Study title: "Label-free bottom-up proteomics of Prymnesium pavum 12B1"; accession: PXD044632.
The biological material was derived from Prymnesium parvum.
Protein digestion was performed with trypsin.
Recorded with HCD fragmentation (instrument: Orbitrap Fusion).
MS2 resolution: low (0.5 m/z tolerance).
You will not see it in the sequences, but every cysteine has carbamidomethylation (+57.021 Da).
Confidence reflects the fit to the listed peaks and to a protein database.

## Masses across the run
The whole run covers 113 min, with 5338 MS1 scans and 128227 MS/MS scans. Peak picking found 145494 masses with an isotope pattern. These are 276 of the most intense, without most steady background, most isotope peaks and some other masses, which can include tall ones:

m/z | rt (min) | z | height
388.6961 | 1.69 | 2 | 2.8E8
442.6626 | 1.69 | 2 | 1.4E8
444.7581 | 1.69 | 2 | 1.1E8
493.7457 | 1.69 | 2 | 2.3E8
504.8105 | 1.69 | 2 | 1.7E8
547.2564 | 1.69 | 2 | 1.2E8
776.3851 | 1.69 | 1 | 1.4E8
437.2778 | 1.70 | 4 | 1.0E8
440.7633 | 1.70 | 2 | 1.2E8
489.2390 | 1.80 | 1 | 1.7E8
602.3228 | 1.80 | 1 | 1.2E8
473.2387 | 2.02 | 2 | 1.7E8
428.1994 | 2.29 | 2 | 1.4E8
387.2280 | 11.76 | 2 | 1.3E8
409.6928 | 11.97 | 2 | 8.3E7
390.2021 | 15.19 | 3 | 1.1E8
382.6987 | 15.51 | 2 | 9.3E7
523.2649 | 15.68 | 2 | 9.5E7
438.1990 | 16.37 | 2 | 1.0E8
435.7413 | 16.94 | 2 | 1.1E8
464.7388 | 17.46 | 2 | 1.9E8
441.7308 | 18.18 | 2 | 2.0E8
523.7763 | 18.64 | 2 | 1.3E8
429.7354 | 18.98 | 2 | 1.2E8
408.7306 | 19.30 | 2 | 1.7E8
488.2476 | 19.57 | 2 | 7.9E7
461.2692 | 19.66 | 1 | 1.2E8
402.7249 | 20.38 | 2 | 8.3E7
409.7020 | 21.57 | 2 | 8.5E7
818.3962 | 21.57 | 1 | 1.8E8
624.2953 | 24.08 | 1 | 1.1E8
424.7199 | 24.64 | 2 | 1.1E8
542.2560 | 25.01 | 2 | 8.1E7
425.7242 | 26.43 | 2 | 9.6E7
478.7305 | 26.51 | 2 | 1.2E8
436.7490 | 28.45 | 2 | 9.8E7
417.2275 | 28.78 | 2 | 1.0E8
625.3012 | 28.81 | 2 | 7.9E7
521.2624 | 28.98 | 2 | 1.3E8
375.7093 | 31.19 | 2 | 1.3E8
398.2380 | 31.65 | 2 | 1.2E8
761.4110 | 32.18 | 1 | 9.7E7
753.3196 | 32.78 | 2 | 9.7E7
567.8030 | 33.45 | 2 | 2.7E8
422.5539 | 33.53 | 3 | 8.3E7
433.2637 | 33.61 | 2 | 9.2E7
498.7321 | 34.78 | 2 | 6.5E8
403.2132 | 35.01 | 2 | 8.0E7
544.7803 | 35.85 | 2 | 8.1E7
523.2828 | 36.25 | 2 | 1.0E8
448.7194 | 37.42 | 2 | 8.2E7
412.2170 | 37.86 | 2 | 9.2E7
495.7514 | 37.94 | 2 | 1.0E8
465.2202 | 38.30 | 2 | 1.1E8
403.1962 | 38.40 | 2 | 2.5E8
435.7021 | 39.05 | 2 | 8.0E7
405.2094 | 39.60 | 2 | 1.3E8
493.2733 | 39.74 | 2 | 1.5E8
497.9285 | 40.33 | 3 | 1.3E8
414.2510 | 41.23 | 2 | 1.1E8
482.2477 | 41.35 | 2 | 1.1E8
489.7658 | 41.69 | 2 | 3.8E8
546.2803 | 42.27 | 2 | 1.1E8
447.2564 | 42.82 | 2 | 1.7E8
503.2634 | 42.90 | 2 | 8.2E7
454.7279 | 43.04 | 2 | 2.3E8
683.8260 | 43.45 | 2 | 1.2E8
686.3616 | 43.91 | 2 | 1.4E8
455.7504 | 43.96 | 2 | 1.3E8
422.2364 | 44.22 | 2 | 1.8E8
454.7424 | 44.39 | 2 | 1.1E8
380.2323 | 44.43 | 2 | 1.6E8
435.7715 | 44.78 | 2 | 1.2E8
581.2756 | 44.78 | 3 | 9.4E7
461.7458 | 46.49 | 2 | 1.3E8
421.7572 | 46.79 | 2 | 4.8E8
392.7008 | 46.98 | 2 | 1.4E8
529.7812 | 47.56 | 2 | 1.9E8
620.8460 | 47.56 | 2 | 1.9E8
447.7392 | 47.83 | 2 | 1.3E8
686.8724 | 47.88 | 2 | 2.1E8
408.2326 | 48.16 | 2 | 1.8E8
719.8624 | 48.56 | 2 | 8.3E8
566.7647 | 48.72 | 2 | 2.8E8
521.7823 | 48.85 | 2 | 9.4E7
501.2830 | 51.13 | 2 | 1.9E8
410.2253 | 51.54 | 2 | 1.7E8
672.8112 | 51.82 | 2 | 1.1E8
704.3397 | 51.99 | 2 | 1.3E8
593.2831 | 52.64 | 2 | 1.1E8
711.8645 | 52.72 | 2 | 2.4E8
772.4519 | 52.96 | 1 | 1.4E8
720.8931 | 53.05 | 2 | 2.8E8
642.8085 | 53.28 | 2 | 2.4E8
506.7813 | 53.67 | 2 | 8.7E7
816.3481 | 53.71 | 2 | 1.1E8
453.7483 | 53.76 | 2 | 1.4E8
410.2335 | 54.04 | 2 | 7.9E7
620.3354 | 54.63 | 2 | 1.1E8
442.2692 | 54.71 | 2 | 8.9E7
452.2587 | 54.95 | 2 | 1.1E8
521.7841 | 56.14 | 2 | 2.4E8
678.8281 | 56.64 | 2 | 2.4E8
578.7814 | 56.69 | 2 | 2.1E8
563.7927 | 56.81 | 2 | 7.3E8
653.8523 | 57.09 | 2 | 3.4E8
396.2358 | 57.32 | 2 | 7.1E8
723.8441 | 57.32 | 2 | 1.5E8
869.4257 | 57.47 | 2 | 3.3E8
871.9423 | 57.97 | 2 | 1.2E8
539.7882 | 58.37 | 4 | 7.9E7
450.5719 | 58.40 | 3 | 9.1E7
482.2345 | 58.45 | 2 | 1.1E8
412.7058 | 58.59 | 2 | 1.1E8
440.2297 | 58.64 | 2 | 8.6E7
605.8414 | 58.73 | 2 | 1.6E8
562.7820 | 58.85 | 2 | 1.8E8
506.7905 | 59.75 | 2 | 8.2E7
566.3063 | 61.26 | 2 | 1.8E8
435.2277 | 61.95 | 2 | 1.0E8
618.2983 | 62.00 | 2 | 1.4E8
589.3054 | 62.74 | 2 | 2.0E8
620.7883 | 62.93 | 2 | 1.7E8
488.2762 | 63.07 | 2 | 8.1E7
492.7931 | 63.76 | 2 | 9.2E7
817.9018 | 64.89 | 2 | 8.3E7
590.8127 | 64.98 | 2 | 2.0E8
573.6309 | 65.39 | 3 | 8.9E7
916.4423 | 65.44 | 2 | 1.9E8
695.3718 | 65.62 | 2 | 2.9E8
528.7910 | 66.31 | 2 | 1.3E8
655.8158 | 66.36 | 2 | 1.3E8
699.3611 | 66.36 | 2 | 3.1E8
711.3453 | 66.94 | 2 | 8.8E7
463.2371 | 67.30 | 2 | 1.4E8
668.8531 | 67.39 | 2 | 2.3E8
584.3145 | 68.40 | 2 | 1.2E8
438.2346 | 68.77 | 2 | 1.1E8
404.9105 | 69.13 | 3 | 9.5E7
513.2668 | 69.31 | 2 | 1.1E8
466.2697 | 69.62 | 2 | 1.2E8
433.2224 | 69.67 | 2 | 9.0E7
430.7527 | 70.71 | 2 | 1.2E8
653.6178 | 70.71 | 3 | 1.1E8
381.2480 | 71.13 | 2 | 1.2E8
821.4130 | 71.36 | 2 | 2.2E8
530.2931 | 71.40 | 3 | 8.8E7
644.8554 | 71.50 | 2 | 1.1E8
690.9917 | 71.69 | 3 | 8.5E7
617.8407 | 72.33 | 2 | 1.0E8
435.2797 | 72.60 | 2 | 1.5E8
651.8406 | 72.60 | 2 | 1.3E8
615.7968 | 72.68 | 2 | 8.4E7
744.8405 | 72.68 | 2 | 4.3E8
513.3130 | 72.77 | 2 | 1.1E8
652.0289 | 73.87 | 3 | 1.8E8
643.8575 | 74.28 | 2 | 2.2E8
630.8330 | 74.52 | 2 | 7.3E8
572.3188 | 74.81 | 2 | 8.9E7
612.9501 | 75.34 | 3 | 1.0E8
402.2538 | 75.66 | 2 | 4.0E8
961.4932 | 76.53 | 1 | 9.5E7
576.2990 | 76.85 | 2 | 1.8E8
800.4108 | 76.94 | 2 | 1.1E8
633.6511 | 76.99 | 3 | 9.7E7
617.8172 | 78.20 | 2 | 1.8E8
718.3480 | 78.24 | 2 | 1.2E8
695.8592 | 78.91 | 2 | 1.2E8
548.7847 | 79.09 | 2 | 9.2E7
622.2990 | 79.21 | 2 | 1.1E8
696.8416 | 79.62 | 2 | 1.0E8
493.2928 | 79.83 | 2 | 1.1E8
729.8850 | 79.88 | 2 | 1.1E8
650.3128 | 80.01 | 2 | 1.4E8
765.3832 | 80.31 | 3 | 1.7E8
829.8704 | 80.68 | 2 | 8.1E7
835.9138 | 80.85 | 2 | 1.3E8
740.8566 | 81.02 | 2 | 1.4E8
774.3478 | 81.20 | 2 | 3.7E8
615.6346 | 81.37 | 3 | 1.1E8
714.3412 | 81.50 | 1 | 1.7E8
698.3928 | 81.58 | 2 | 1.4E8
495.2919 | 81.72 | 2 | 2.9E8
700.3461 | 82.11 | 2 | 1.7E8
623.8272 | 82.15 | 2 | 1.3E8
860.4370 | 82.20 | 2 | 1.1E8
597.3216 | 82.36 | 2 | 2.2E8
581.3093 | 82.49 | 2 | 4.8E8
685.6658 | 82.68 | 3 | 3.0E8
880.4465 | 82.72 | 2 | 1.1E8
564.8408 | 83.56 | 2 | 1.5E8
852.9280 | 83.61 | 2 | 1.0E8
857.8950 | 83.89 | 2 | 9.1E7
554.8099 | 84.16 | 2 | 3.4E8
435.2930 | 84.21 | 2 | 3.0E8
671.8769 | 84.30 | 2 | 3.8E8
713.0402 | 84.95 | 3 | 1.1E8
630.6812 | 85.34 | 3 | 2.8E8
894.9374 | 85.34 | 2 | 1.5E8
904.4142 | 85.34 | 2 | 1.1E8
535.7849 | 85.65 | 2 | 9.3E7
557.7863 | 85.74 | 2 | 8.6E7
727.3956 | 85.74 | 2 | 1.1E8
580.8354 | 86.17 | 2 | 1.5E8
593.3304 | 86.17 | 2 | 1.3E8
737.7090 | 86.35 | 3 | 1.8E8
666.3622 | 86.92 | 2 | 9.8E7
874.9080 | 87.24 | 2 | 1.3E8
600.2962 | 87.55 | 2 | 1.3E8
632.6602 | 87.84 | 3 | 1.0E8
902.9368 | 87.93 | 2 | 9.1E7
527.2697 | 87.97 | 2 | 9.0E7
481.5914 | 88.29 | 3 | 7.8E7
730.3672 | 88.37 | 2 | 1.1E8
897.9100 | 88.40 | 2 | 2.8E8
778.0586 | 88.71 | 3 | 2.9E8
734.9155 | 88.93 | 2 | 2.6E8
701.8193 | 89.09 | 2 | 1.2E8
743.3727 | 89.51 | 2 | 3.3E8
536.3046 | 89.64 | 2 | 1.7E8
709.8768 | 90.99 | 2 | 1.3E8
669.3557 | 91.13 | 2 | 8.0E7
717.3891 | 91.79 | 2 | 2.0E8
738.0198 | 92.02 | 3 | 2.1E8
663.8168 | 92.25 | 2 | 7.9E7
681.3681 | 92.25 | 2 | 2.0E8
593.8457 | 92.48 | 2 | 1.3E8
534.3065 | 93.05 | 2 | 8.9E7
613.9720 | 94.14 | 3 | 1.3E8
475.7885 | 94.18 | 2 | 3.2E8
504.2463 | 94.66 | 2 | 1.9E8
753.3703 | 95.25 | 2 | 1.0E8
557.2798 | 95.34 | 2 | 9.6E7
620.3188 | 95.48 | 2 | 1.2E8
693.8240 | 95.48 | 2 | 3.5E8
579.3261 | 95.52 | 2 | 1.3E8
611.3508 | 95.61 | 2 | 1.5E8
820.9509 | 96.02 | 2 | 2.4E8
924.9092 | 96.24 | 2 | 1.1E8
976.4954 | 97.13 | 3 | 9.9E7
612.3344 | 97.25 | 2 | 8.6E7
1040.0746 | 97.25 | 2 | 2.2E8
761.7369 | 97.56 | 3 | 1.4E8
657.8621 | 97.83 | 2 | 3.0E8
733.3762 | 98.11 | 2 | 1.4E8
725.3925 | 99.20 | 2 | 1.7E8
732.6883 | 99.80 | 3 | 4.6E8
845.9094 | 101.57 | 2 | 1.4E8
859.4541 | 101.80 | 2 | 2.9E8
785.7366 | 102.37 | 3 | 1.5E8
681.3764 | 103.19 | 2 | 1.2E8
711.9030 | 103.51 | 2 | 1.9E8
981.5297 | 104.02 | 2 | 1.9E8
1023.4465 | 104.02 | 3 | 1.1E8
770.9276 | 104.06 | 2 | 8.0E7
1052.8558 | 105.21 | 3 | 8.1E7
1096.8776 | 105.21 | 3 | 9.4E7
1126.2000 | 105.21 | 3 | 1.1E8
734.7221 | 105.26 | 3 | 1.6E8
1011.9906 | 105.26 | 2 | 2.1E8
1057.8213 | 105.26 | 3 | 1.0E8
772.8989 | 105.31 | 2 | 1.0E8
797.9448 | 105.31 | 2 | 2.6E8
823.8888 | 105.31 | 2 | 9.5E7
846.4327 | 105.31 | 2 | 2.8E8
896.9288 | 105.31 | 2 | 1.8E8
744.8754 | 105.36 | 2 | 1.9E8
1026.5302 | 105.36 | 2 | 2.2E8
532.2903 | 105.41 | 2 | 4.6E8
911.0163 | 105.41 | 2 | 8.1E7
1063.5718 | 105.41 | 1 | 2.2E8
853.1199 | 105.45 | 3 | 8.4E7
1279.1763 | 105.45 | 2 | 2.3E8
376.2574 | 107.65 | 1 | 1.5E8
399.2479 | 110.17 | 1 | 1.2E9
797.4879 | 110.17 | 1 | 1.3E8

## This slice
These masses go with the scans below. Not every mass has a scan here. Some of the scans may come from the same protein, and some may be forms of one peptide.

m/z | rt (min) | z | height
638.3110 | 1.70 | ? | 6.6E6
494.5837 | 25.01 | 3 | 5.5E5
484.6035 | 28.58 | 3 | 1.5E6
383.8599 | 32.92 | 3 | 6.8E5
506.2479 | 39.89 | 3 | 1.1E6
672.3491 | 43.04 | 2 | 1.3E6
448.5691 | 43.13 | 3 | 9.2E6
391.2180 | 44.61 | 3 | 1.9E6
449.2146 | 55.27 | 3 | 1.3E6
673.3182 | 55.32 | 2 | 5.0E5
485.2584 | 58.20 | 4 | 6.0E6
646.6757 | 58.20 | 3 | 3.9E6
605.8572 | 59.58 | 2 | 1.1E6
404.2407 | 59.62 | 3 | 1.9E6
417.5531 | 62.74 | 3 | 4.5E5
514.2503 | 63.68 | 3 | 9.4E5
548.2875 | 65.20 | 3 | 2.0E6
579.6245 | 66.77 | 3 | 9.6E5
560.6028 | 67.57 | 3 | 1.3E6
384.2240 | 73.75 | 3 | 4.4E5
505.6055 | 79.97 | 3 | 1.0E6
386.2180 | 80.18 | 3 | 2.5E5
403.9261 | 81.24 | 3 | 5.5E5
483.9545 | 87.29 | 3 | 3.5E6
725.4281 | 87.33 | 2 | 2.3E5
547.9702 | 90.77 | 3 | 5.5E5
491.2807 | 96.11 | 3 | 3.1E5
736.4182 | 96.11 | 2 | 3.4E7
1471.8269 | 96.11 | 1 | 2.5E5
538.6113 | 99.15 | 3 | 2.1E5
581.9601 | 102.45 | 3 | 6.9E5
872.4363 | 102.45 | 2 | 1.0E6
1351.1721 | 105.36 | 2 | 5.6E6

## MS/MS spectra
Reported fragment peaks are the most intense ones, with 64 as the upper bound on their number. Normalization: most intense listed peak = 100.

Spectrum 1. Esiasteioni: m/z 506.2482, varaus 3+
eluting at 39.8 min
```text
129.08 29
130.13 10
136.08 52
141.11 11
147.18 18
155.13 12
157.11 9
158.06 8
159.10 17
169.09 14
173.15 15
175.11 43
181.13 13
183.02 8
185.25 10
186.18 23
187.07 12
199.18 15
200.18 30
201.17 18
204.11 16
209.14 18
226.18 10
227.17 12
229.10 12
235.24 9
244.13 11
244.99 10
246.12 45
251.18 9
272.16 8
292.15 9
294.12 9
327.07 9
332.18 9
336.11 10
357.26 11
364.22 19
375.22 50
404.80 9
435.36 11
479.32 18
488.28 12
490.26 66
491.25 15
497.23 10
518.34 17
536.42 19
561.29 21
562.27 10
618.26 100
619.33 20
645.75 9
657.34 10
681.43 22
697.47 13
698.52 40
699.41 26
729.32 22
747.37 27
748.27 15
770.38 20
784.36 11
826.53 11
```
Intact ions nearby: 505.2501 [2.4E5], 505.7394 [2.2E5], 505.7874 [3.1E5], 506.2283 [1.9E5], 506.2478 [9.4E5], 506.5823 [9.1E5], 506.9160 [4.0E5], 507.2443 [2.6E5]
Peak assignments:
175.11  y1
246.12  y2
375.22  y3
490.26  y4
561.29  y5
618.26  y6
747.37  y7
645.75  y12(2+)
227.17  b2
364.22  b3
183.02  b3(2+)
435.36  b4
536.42  b5
770.38  b7
157.11  y1-H2O
229.10  y2-NH3
357.26  y3-H2O
272.16  y5-H2O(2+)
209.14  b2-H2O
518.34  b5-H2O
681.43  b6-H2O
199.18  a2
136.08  imm Y
562.27  y5 13C
619.33  y6 13C
748.27  y7 13C
Rank 1: LLHATYAEGADEAR
Confidence: 99%
From: 3-hydroxyisobutyryl-coenzyme A hydrolase (AB1Y20_009378, A0AB34K3N7)

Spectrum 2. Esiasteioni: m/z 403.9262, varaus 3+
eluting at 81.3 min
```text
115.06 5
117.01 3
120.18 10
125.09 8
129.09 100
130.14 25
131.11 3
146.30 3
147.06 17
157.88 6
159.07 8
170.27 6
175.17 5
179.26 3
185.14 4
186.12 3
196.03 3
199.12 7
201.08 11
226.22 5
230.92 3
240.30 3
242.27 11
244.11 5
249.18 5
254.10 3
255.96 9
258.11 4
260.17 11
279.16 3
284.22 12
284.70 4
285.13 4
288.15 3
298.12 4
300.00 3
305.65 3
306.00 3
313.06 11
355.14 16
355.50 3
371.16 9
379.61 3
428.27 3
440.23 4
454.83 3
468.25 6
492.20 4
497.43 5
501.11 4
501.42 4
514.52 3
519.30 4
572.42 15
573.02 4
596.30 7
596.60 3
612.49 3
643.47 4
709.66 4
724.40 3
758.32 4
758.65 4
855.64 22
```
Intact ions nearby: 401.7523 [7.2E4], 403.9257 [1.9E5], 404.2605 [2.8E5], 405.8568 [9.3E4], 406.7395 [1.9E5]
Peak assignments:
147.06  y1
260.17  y2
501.42  y4
572.42  y5
758.32  y6
855.64  y7
428.27  y7(2+)
129.09  y1-H2O
199.12  a2
242.27  y2-H2O or y4-H2O(2+)
355.14  b3 or b6(2+)
371.16  y3-NH3 or y6-NH3(2+)
159.07  imm W
Rank 1: LLKPWALQIK
Confidence: 99%
From: Non-specific serine/threonine protein kinase (AB1Y20_014301, A0AB34IFE2)

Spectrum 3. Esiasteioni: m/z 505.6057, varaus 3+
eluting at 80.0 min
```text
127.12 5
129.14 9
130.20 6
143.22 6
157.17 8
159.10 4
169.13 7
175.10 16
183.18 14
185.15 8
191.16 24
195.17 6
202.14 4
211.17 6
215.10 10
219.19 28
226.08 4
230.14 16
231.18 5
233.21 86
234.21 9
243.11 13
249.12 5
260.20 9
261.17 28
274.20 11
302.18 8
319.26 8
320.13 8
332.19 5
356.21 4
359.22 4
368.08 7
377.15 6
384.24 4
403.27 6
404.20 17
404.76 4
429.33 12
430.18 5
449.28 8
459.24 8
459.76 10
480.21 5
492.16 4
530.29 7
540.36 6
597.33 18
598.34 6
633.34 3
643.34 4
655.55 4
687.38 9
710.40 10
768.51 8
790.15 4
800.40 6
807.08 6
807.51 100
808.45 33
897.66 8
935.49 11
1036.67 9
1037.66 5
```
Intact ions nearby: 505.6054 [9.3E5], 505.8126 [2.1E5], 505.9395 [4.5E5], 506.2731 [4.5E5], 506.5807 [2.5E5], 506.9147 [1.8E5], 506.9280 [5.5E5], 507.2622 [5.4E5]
Peak assignments:
175.10  y1
274.20  y2
202.14  y3(2+)
540.36  y4
597.33  y5
710.40  y6
807.51  y7
404.20  y7(2+)
935.49  y8
1036.67  y9
261.17  b2
332.19  b3
157.17  y1-H2O
243.11  b2-H2O
233.21  a2
598.34  y5 13C
808.45  y7 13C
1037.66  y9 13C
Rank 1: FLAFTQPLGHEVR
Confidence: 99%
From: Uncharacterized protein (AB1Y20_022536, A0AB34JJ51)

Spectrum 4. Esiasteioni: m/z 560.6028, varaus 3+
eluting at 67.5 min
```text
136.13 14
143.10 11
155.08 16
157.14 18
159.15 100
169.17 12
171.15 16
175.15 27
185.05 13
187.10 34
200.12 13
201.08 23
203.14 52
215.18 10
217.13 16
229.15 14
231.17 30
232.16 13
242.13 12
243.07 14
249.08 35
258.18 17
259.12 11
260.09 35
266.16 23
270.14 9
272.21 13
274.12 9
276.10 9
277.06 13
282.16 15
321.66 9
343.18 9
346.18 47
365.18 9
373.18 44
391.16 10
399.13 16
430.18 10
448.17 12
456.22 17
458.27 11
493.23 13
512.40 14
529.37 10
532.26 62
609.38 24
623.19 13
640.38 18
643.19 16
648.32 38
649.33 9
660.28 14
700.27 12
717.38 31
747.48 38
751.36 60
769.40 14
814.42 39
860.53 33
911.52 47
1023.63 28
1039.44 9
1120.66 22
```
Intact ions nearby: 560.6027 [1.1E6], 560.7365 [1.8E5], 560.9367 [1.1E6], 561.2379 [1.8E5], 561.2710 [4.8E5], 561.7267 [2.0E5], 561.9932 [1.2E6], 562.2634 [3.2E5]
Peak assignments:
175.15  y1
346.18  y3
532.26  y4
660.28  y5
717.38  y6
814.42  y7
911.52  y8
456.22  y8(2+)
1039.44  y9
277.06  b2
391.16  b3
769.40  b6
157.14  y1-H2O
373.18  b3-H2O
751.36  b6-H2O
249.08  a2
159.15  imm W
Rank 1: EFNIHQPPGQWGNR
Confidence: 99%
From: NADH dehydrogenase [ubiquinone] 1 alpha subcomplex subunit 12 (AB1Y20_023374, A0AB34JD22)

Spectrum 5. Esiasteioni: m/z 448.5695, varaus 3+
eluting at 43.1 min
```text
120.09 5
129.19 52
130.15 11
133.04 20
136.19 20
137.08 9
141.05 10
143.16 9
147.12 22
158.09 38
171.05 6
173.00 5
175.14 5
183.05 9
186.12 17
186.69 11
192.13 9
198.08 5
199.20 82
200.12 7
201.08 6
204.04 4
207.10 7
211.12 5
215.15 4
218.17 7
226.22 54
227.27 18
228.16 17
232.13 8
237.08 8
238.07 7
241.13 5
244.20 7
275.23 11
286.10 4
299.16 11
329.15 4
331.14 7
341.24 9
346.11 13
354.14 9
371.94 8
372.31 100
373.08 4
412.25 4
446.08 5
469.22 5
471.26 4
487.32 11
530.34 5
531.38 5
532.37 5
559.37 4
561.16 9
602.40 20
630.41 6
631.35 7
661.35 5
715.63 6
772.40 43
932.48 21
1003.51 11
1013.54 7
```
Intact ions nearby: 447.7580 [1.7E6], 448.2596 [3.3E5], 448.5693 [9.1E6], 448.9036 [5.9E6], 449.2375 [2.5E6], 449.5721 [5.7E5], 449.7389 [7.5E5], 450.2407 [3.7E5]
Peak assignments:
147.12  y1
275.23  y2
372.31  y3
186.69  y3(2+)
487.32  y4
244.20  y4(2+)
602.40  y5
772.40  y7
932.48  y8
1003.51  y9
559.37  y10(2+)
341.24  b3
412.25  b4
371.94  b7(2+)
129.19  y1-H2O
469.22  y4-H2O
199.20  a2
Rank 1: LLNACGLDDPKK
Confidence: 99%
From: Uncharacterized protein (AB1Y20_011260, A0AB34IPK7)

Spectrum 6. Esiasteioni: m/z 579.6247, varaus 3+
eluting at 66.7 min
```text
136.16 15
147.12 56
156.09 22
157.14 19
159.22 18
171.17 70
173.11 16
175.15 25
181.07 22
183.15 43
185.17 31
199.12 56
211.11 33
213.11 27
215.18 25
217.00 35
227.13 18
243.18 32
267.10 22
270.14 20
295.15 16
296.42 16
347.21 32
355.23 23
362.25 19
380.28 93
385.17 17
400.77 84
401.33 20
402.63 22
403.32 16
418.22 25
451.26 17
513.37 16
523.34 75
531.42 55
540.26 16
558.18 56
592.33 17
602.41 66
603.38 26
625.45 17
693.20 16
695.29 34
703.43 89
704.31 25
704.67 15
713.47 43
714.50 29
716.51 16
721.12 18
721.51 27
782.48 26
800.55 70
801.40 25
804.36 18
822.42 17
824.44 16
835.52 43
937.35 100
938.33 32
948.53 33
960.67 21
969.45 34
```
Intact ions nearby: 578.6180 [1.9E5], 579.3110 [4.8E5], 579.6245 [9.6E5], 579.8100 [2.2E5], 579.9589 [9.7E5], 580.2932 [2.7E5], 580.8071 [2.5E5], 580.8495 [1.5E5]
Peak assignments:
147.12  y1
347.21  y3
418.22  y4
531.42  y5
602.41  y6
703.43  y7
800.55  y8
400.77  y8(2+)
243.18  b2
380.28  b3
592.33  b5
822.42  b7
937.35  b8
513.37  y5-H2O
782.48  y8-H2O
362.25  b3-H2O
804.36  b7-H2O
215.18  a2
603.38  y6 13C
704.31  y7 13C
801.40  y8 13C
938.33  b8 13C
Rank 1: IEHPDETDPTALASLK
Confidence: 99%
From: V-ATPase proteolipid subunit C-like domain-containing protein (AB1Y20_005446, A0AB34J688)

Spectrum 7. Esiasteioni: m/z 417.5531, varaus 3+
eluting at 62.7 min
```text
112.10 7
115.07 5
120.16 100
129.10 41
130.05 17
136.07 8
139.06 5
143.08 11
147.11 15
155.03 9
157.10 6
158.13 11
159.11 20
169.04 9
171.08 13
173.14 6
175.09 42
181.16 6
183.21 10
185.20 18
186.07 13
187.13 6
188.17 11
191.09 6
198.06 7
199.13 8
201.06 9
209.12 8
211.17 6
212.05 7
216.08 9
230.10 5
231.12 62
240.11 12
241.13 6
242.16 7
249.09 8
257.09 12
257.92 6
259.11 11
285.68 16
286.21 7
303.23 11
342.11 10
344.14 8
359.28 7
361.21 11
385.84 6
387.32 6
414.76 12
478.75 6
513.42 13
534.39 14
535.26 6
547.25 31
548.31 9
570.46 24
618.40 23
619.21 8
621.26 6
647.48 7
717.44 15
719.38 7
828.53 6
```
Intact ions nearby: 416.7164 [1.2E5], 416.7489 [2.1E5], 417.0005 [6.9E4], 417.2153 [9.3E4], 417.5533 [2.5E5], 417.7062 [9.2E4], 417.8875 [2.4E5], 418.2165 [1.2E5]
Peak assignments:
175.09  y1
303.23  y2
513.42  y4
570.46  y5
285.68  y5(2+)
717.44  y6
359.28  y6(2+)
240.11  y6(3+)
534.39  b4
158.13  y1-NH3
259.11  b2-H2O
249.09  a2
120.16  imm F
535.26  b4 13C
Rank 1: EFEQFGPLKR
Confidence: 95%
From: RRM domain-containing protein (AB1Y20_017957, A0AB34JN50)

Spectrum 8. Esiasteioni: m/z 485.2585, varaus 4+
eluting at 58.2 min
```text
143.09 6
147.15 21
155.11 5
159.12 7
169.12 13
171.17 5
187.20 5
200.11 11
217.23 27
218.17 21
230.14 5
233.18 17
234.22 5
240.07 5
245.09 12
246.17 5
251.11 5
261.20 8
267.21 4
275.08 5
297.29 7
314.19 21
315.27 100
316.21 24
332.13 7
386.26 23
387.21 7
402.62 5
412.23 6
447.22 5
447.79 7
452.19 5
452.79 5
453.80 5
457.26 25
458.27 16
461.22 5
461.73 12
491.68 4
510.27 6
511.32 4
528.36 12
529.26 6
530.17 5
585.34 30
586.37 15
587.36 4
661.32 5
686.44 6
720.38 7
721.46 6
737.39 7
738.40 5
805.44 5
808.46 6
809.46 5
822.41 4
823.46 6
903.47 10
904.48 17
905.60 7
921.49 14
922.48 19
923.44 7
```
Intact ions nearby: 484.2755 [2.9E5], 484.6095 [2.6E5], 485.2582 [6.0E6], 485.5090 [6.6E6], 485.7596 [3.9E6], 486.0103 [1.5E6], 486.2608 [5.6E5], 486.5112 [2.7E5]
Peak assignments:
147.15  y1
218.17  y2
315.27  y3
386.26  y4
457.26  y5
528.36  y6
585.34  y7
686.44  y8
261.20  b2
822.41  b7
921.49  b8
461.73  b8(2+)
200.11  y2-H2O
233.18  a2
903.47  b8-H2O or y10-NH3
586.37  y7 13C
Rank 1: IFLHHSSVPFSTGAAAPAK
Confidence: 99%
From: Uncharacterized protein (AB1Y20_011260, A0AB34IPK7)

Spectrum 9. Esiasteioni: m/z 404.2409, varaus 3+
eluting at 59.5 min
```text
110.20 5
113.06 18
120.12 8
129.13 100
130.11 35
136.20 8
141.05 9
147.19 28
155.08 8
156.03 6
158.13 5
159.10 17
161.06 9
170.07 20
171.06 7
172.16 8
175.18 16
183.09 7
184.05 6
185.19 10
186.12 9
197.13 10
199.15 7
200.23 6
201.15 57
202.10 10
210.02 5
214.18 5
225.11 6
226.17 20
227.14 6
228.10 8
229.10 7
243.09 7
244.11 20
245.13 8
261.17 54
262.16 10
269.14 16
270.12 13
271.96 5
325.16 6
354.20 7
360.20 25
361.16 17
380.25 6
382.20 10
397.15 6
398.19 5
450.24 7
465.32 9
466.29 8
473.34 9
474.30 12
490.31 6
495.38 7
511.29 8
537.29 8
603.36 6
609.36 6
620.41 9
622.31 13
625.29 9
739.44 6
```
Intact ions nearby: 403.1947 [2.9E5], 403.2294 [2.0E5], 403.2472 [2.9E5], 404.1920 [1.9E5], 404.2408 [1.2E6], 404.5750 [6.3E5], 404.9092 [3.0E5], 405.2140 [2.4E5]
Peak assignments:
147.19  y1
261.17  y2
360.20  y3
473.34  y4
511.29  b5
625.29  b6
129.13  y1-H2O
244.11  y2-NH3
201.15  a2
Rank 1: DLKPGNLLVNK
Confidence: 99%
From: Mitogen-activated protein kinase (AB1Y20_005789, A0AB34J0F1)

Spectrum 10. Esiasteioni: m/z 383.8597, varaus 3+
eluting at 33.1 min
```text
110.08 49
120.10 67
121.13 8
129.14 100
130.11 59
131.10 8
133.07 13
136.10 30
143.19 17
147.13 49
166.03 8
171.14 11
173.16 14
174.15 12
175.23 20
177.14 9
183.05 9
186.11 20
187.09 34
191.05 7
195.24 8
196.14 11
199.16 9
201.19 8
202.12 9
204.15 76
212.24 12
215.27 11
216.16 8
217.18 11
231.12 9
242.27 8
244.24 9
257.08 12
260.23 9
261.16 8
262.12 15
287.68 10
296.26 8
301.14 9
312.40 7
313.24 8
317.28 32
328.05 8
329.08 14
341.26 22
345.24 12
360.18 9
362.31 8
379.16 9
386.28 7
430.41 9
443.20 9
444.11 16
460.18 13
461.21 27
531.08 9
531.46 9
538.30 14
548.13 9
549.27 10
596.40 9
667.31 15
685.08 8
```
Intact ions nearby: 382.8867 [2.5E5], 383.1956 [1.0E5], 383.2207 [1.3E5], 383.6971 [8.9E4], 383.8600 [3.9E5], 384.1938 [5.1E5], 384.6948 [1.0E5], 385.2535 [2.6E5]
Peak assignments:
147.13  y1
204.15  y2
317.28  y3
430.41  y4
531.46  y5
345.24  y7(2+)
461.21  b3
231.12  b3(2+)
548.13  b4
129.14  y1-H2O
186.11  y2-H2O
443.20  b3-H2O
133.07  a1
296.26  a2
110.08  imm H
136.10  imm Y
Rank 1: CYHSATLLGK
Confidence: 99%
From: Attractin/MKLN-like beta-propeller domain-containing protein (AB1Y20_010419, A0AB34IQQ6)

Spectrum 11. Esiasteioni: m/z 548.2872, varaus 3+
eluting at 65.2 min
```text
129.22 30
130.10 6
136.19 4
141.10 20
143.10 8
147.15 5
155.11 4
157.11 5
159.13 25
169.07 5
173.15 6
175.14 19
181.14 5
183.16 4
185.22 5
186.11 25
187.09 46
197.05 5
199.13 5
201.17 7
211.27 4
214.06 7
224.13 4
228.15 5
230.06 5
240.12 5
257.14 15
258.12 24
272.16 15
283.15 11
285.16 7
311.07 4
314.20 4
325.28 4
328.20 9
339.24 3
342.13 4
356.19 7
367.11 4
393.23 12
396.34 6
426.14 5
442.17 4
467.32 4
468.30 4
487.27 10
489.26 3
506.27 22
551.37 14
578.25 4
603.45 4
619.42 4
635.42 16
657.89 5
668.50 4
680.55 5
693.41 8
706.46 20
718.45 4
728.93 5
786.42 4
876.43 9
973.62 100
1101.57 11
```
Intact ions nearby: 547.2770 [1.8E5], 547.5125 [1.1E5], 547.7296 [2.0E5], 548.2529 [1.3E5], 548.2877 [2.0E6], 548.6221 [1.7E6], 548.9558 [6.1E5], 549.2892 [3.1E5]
Peak assignments:
175.14  y1
393.23  y3
506.27  y4
635.42  y5
706.46  y6
876.43  y8
973.62  y9
487.27  y9(2+)
1101.57  y10
551.37  y10(2+)
657.89  y12(2+)
693.41  y13(2+)
728.93  y14(2+)
786.42  y15(2+)
187.09  b2
258.12  b3
157.11  y1-H2O
489.26  y4-NH3
169.07  b2-H2O
240.12  b3-H2O
426.14  b5-NH3
159.13  a2
230.06  a3
Rank 1: ADAANVKPGIAELSMR
Confidence: 99%
From: Non-specific serine/threonine protein kinase (AB1Y20_014301, A0AB34IFE2)

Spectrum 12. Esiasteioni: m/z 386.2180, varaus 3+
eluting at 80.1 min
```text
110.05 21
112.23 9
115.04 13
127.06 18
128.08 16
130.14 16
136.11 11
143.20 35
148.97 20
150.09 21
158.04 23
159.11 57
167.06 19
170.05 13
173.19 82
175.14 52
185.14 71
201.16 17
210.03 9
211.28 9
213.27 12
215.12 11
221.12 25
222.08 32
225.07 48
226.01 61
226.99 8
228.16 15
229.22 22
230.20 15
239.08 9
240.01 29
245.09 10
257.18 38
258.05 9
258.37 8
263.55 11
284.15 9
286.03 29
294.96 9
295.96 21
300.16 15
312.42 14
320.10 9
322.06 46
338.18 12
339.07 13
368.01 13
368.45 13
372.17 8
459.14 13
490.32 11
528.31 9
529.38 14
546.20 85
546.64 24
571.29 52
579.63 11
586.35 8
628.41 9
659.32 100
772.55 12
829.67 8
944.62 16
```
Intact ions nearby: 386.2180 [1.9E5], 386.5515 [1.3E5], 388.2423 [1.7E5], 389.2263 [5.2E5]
Peak assignments: none
Rank 1: none found

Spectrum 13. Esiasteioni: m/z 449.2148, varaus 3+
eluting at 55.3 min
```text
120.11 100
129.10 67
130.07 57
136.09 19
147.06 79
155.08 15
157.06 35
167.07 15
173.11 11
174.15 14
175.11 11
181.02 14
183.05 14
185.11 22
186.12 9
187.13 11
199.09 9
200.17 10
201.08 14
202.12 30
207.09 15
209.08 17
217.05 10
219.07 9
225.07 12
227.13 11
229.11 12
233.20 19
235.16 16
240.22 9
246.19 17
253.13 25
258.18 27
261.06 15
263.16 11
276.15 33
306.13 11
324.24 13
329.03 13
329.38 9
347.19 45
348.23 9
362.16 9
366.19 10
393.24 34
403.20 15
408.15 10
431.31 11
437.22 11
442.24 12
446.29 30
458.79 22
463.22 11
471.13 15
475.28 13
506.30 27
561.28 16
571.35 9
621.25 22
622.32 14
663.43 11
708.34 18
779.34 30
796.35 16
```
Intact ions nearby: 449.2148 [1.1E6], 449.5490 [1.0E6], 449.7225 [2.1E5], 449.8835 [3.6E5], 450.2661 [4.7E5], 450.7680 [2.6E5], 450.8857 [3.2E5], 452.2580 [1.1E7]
Peak assignments:
147.06  y1
276.15  y2
347.19  y3
446.29  y4
561.28  y5
708.34  y6
779.34  y7
458.79  y8(2+)
202.12  b2
393.24  b7(2+)
129.10  y1-H2O
258.18  y2-H2O
174.15  a2 or y3(2+)
120.11  imm F
Rank 1: SNLDHAFDVAEK
Confidence: 99%
From: Calmodulin (AB1Y20_018099, A0AB34JND5)

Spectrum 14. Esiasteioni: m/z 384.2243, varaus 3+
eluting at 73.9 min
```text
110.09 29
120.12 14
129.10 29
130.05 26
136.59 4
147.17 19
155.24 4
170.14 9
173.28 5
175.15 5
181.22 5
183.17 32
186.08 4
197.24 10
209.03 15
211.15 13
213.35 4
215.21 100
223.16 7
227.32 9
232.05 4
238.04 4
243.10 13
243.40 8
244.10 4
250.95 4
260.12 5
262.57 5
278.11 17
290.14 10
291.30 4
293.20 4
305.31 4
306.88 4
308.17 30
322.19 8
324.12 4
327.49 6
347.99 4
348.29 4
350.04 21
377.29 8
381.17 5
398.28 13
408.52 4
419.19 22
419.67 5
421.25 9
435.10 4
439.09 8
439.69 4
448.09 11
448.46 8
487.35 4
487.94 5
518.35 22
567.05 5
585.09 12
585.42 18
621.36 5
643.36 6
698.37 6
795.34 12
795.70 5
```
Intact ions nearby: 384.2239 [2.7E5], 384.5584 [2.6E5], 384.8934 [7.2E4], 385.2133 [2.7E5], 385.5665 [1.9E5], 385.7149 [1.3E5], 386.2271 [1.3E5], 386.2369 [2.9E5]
Peak assignments:
147.17  y1
278.11  y2
377.29  y3
448.09  y4
585.42  y5
293.20  y5(2+)
698.37  y6
350.04  y6(2+)
795.34  y7
398.28  y7(2+)
243.10  b2
227.32  b4(2+)
129.10  y1-H2O
215.21  a2
110.09  imm H
Rank 1: LEIPLHAVMK
Confidence: 99%
From: 6-phosphofructo-2-kinase domain-containing protein (AB1Y20_020485, A0AB34JXP8)

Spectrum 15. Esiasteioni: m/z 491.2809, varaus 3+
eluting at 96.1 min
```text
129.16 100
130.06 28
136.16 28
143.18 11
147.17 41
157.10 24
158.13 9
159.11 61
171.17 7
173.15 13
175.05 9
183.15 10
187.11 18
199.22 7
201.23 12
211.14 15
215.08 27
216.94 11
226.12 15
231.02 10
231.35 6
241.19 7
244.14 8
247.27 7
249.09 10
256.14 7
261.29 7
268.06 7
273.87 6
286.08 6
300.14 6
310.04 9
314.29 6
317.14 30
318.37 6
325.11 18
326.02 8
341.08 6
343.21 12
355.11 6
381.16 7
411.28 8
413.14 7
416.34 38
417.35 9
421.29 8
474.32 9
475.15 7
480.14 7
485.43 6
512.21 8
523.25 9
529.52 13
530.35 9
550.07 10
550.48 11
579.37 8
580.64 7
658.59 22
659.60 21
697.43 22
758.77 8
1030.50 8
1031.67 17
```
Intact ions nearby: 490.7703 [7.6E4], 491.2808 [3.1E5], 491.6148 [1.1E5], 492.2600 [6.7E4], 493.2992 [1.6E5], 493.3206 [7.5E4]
Peak assignments:
147.17  y1
317.14  y3
159.11  y3(2+)
416.34  y4
1030.50  y10
157.10  b2
256.14  b3
343.21  b4
697.43  b8-H2O
129.16  a2 or y1-H2O
658.59  y13(2+) or y6
485.43  p-H2O(3+)
417.35  y4 13C
Rank 1: GVVSVGDTVELVGLK
Confidence: 99%
From: Elongation factor Tu (tufA, B7FC96)

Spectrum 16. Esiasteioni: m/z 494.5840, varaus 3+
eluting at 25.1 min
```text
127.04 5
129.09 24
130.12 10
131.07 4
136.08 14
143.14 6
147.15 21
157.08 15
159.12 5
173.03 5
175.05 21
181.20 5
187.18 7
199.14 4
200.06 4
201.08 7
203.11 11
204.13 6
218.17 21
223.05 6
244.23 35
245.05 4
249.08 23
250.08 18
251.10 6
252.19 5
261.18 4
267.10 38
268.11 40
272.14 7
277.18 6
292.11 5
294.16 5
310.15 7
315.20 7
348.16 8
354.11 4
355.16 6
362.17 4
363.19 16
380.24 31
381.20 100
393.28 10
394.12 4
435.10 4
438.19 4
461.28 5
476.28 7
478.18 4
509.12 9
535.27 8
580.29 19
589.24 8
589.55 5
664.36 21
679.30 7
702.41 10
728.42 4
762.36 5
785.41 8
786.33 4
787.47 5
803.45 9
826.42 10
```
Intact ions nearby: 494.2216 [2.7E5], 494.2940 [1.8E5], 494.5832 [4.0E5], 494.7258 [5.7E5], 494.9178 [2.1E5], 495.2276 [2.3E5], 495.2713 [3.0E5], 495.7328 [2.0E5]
Peak assignments:
147.15  y1
589.24  y5
702.41  y6
803.45  y7
267.10  b2
381.20  b4
438.19  b5
509.12  b6
580.29  b7
679.30  b8
129.09  y1-H2O
785.41  y7-H2O
393.28  y7-H2O(2+)
249.08  b2-H2O
363.19  b4-H2O
762.36  b9-H2O
786.33  y7-H2O 13C
Rank 1: [+42.0106]-SHGGGAAVTLNDGRK
Confidence: 98%
From: NADP-dependent oxidoreductase domain-containing protein (AB1Y20_017853, A0AB34JMG1)

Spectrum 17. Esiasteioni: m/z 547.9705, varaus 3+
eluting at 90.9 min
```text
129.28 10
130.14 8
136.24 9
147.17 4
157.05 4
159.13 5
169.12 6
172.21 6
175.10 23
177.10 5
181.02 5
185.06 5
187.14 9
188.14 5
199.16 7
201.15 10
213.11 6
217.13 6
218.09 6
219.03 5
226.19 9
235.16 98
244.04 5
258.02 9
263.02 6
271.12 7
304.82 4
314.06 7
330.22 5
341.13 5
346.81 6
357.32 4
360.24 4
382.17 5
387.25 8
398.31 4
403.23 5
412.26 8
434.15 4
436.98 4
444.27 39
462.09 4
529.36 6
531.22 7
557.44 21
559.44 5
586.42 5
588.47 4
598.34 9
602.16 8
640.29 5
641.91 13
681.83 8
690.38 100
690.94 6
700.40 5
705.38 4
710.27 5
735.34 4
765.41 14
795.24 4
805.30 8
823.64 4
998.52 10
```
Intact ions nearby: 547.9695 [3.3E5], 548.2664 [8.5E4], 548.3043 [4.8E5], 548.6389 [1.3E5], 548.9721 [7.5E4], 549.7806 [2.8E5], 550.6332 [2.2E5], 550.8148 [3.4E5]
Peak assignments:
175.10  y1
387.25  y3
444.27  y4
557.44  y5
998.52  y10
641.91  y12(2+)
690.38  y13(2+)
263.02  b2
360.24  b3
157.05  y1-H2O
235.16  a2
Rank 1: DFPQRPGSSLLGLVR
Confidence: 99%
From: Ion transport domain-containing protein (AB1Y20_010086, A0AB34K3W2)

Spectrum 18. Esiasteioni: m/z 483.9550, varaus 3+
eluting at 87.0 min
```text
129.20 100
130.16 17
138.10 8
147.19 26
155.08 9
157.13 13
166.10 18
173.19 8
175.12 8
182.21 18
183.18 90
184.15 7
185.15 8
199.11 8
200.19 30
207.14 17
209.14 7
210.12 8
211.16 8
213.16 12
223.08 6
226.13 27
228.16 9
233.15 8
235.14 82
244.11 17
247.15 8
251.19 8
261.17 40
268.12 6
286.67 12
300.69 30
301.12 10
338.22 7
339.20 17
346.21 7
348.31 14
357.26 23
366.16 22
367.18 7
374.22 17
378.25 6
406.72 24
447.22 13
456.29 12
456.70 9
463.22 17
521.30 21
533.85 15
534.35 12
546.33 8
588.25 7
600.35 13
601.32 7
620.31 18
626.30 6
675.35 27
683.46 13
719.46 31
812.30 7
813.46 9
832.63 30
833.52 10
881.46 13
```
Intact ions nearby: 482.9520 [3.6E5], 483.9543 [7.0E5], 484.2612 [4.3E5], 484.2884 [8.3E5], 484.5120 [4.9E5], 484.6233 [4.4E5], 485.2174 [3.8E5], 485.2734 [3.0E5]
Peak assignments:
147.19  y1
261.17  y2
374.22  y3
521.30  y4
620.31  y5
719.46  y6
832.63  y7
533.85  y9(2+)
228.16  b2
129.20  y1-H2O
244.11  y2-NH3
210.12  b2-H2O
211.16  b2-NH3
268.12  b3-NH3
463.22  b5-H2O
600.35  b6-H2O
300.69  b6-H2O(2+)
406.72  b8-H2O(2+)
456.29  b9-H2O(2+)
200.19  a2
357.26  y3-NH3 or b7-H2O(2+)
366.16  b7(2+) or b4-H2O
833.52  y7 13C
Rank 1: QVGVPHLVVFLNK
Confidence: 99%
From: Elongation factor Tu (tufA, B7FC96)

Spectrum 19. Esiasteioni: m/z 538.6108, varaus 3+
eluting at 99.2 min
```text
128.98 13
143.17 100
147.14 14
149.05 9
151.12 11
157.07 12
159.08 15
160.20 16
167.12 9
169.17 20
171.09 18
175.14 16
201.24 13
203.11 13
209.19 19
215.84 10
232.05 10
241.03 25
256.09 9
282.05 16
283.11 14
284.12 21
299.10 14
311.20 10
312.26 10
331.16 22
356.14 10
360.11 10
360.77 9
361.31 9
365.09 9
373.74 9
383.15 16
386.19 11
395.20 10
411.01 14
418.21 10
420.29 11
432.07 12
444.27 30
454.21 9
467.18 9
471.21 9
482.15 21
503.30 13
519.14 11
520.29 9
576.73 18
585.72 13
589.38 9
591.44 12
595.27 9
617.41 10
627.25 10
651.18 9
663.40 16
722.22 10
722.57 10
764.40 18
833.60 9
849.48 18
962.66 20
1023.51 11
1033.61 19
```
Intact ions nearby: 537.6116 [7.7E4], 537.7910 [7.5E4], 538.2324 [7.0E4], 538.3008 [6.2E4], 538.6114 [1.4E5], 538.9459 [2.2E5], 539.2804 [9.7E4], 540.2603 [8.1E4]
Peak assignments:
175.14  y1
232.05  y2
331.16  y3
591.44  y5
360.77  y6(2+)
849.48  y7
1033.61  y9
722.57  y13(2+)
171.09  b2
383.15  b8(2+)
1023.51  b10
503.30  b10-H2O(2+)
143.17  a2
444.27  y4 or b5
585.72  b11(2+) or y10(2+)
Rank 1: AVSDAHALEEFLVGR
Confidence: 99%
From: Uncharacterized protein (AB1Y20_012781, A0AB34IJT5)

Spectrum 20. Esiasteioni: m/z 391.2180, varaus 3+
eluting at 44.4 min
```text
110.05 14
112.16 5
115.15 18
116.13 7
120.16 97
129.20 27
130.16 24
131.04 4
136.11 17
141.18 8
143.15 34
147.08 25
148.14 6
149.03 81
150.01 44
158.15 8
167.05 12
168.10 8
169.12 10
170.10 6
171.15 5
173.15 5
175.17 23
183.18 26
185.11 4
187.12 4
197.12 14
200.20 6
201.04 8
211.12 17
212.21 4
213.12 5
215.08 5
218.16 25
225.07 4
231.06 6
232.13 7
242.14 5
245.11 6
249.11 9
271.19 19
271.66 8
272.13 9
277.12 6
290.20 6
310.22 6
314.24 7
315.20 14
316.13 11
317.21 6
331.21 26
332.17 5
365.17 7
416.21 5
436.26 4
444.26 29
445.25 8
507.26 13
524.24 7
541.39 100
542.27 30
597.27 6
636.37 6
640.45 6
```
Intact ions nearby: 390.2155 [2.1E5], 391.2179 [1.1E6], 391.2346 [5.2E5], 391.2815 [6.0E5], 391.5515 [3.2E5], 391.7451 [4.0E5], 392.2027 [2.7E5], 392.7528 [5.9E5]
Peak assignments:
147.08  y1
218.16  y2
315.20  y3
158.15  y3(2+)
541.39  y5
271.19  y5(2+)
129.20  y1-H2O
201.04  y2-NH3
110.05  imm H
136.11  imm Y
542.27  y5 13C
Rank 1: YGHSVSLIPAK
Confidence: 95%
From: Attractin/MKLN-like beta-propeller domain-containing protein (AB1Y20_010419, A0AB34IQQ6)

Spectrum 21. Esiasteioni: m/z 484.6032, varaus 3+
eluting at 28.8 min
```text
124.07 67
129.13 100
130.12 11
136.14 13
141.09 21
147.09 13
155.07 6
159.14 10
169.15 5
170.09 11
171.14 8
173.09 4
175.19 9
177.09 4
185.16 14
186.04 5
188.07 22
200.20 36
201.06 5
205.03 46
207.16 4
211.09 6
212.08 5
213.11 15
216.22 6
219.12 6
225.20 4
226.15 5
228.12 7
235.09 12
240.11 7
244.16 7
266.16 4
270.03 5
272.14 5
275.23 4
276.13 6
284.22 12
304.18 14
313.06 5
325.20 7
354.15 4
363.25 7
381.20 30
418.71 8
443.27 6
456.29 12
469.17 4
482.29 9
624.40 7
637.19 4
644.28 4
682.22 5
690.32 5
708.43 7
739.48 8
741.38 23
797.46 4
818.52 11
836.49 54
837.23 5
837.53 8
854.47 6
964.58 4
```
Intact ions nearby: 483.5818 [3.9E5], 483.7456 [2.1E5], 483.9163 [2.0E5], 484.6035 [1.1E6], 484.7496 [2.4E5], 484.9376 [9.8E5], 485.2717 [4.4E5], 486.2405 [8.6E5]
Peak assignments:
147.09  y1
284.22  y2
381.20  y3
482.29  y4
739.48  y7
836.49  y8
418.71  y8(2+)
964.58  y9
624.40  y12(2+)
205.03  b2
304.18  b3
129.13  y1-H2O
266.16  y2-H2O
363.25  y3-H2O
818.52  y8-H2O
188.07  b2-NH3
177.09  a2
276.13  a3
Rank 1: GM[+15.9949]VLAKPGSITPHK
Confidence: 99%
From: Elongation factor Tu (tufA, B7FC96)

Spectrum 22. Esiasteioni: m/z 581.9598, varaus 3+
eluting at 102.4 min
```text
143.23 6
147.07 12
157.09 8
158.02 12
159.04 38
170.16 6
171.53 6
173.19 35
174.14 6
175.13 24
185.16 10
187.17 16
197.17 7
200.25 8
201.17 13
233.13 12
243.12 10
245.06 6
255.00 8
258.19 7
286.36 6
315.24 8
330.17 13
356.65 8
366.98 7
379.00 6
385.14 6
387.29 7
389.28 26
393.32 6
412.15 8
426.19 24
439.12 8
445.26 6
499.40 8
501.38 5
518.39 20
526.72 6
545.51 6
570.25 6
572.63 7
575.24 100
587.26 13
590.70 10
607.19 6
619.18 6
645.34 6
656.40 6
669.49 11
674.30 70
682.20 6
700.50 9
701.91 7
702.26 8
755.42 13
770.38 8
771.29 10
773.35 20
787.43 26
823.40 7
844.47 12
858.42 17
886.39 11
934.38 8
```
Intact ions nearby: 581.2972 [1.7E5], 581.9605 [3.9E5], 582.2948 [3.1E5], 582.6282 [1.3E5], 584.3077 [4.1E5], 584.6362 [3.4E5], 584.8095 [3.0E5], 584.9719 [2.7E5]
Peak assignments:
175.13  y1
389.28  y3
518.39  y4
575.24  y5
674.30  y6
787.43  y7
858.42  y8
187.17  b2
315.24  b3
702.26  b6
773.35  b7
886.39  b8
157.09  y1-H2O
656.40  y6-H2O
426.19  b4-H2O
755.42  b7-H2O
526.72  b10-H2O(2+)
669.49  b13-H2O(2+)
159.04  a2
158.02  y1-NH3 or b3(2+)
770.38  y7-NH3 or y14-H2O(2+)
Rank 1: SVQEEEALAIVGEVDR
Confidence: 99%
From: glucose-6-phosphate 1-epimerase (AB1Y20_018758, A0AB34JSC0)

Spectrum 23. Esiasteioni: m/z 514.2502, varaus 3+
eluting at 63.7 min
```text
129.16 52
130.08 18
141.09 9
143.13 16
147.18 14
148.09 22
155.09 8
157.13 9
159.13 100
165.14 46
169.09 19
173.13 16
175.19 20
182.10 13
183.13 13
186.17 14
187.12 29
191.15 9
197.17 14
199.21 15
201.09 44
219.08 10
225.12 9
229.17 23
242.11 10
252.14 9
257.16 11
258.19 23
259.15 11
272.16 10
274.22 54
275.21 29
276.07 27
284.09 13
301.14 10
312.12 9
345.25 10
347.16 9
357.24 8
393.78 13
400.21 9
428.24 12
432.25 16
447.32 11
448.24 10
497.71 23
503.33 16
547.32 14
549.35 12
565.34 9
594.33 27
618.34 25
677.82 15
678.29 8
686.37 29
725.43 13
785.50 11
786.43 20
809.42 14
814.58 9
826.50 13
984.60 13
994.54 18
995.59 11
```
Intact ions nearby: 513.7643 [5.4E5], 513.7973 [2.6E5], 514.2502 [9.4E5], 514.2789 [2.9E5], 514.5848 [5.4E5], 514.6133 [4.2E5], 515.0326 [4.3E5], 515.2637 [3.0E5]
Peak assignments:
147.18  y1
447.32  y4
594.33  y5
725.43  y6
826.50  y7
994.54  y9
497.71  y9(2+)
347.16  b3
547.32  b5
274.22  b5(2+)
129.16  y1-H2O
257.16  y2-H2O
258.19  y2-NH3 or b2-H2O
995.59  y9 13C
Rank 1: FQAEAPATMFGDKK
Confidence: 99%
From: Attractin/MKLN-like beta-propeller domain-containing protein (AB1Y20_010419, A0AB34IQQ6)

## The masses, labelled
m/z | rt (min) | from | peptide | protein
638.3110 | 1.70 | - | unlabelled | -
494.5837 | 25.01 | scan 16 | [+42.0106]-SHGGGAAVTLNDGRK | NADP-dependent oxidoreductase domain-containing protein (A0AB34JMG1)
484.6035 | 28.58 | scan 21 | GM[+15.9949]VLAKPGSITPHK | tufA
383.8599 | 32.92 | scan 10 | CYHSATLLGK | Attractin/MKLN-like beta-propeller domain-containing protein (A0AB34IQQ6)
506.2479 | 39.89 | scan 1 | LLHATYAEGADEAR | 3-hydroxyisobutyryl-coenzyme A hydrolase (A0AB34K3N7)
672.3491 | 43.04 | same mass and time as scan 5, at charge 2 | LLNACGLDDPKK | Uncharacterized protein (A0AB34IPK7)
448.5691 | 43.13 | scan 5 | LLNACGLDDPKK | Uncharacterized protein (A0AB34IPK7)
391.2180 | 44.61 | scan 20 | YGHSVSLIPAK | Attractin/MKLN-like beta-propeller domain-containing protein (A0AB34IQQ6)
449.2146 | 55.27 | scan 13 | SNLDHAFDVAEK | Calmodulin (A0AB34JND5)
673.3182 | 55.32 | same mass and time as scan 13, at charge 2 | SNLDHAFDVAEK | Calmodulin (A0AB34JND5)
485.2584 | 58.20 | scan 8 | IFLHHSSVPFSTGAAAPAK | Uncharacterized protein (A0AB34IPK7)
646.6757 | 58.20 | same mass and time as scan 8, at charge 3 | IFLHHSSVPFSTGAAAPAK | Uncharacterized protein (A0AB34IPK7)
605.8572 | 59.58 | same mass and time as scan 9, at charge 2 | DLKPGNLLVNK | Mitogen-activated protein kinase (A0AB34J0F1)
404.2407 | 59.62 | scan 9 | DLKPGNLLVNK | Mitogen-activated protein kinase (A0AB34J0F1)
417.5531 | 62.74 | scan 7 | EFEQFGPLKR | RRM domain-containing protein (A0AB34JN50)
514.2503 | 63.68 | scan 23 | FQAEAPATMFGDKK | Attractin/MKLN-like beta-propeller domain-containing protein (A0AB34IQQ6)
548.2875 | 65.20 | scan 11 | ADAANVKPGIAELSMR | Non-specific serine/threonine protein kinase (A0AB34IFE2)
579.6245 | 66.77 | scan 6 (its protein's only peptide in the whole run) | IEHPDETDPTALASLK | V-ATPase proteolipid subunit C-like domain-containing protein (A0AB34J688) (rests on one peptide)
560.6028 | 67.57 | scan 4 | EFNIHQPPGQWGNR | NADH dehydrogenase [ubiquinone] 1 alpha subcomplex subunit 12 (A0AB34JD22)
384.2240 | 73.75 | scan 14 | LEIPLHAVMK | 6-phosphofructo-2-kinase domain-containing protein (A0AB34JXP8)
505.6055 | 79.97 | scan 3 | FLAFTQPLGHEVR | Uncharacterized protein (A0AB34JJ51)
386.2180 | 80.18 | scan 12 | unlabelled | -
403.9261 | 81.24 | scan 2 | LLKPWALQIK | Non-specific serine/threonine protein kinase (A0AB34IFE2)
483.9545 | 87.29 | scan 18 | QVGVPHLVVFLNK | tufA
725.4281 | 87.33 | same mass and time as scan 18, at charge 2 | QVGVPHLVVFLNK | tufA
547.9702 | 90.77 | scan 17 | DFPQRPGSSLLGLVR | Ion transport domain-containing protein (A0AB34K3W2)
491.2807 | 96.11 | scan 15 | GVVSVGDTVELVGLK | tufA
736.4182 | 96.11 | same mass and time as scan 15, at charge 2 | GVVSVGDTVELVGLK | tufA
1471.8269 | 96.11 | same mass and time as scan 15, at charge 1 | GVVSVGDTVELVGLK | tufA
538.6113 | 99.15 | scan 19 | AVSDAHALEEFLVGR | Uncharacterized protein (A0AB34IJT5)
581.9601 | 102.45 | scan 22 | SVQEEEALAIVGEVDR | glucose-6-phosphate 1-epimerase (A0AB34JSC0)
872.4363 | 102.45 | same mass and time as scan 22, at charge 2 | SVQEEEALAIVGEVDR | glucose-6-phosphate 1-epimerase (A0AB34JSC0)
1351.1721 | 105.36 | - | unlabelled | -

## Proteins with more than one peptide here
- Scans 2 and 11: 2 peptides of Non-specific serine/threonine protein kinase (AB1Y20_014301, A0AB34IFE2). These scans cover residues 612-627 and 1585-1594 of its 2088 residues.
- Scans 5 and 8: 2 peptides of Uncharacterized protein (AB1Y20_011260, A0AB34IPK7). These scans cover residues 73-84 and 267-285 of its 296 residues.
- Scans 10, 20 and 23: 3 peptides of Attractin/MKLN-like beta-propeller domain-containing protein (AB1Y20_010419, A0AB34IQQ6). These scans cover residues 114-127, 223-233 and 299-308 of its 616 residues.
- Scans 15, 18 and 21: 3 peptides of Elongation factor Tu (tufA, B7FC96). These scans cover residues 38-50, 157-171 and 212-225 of its 249 residues.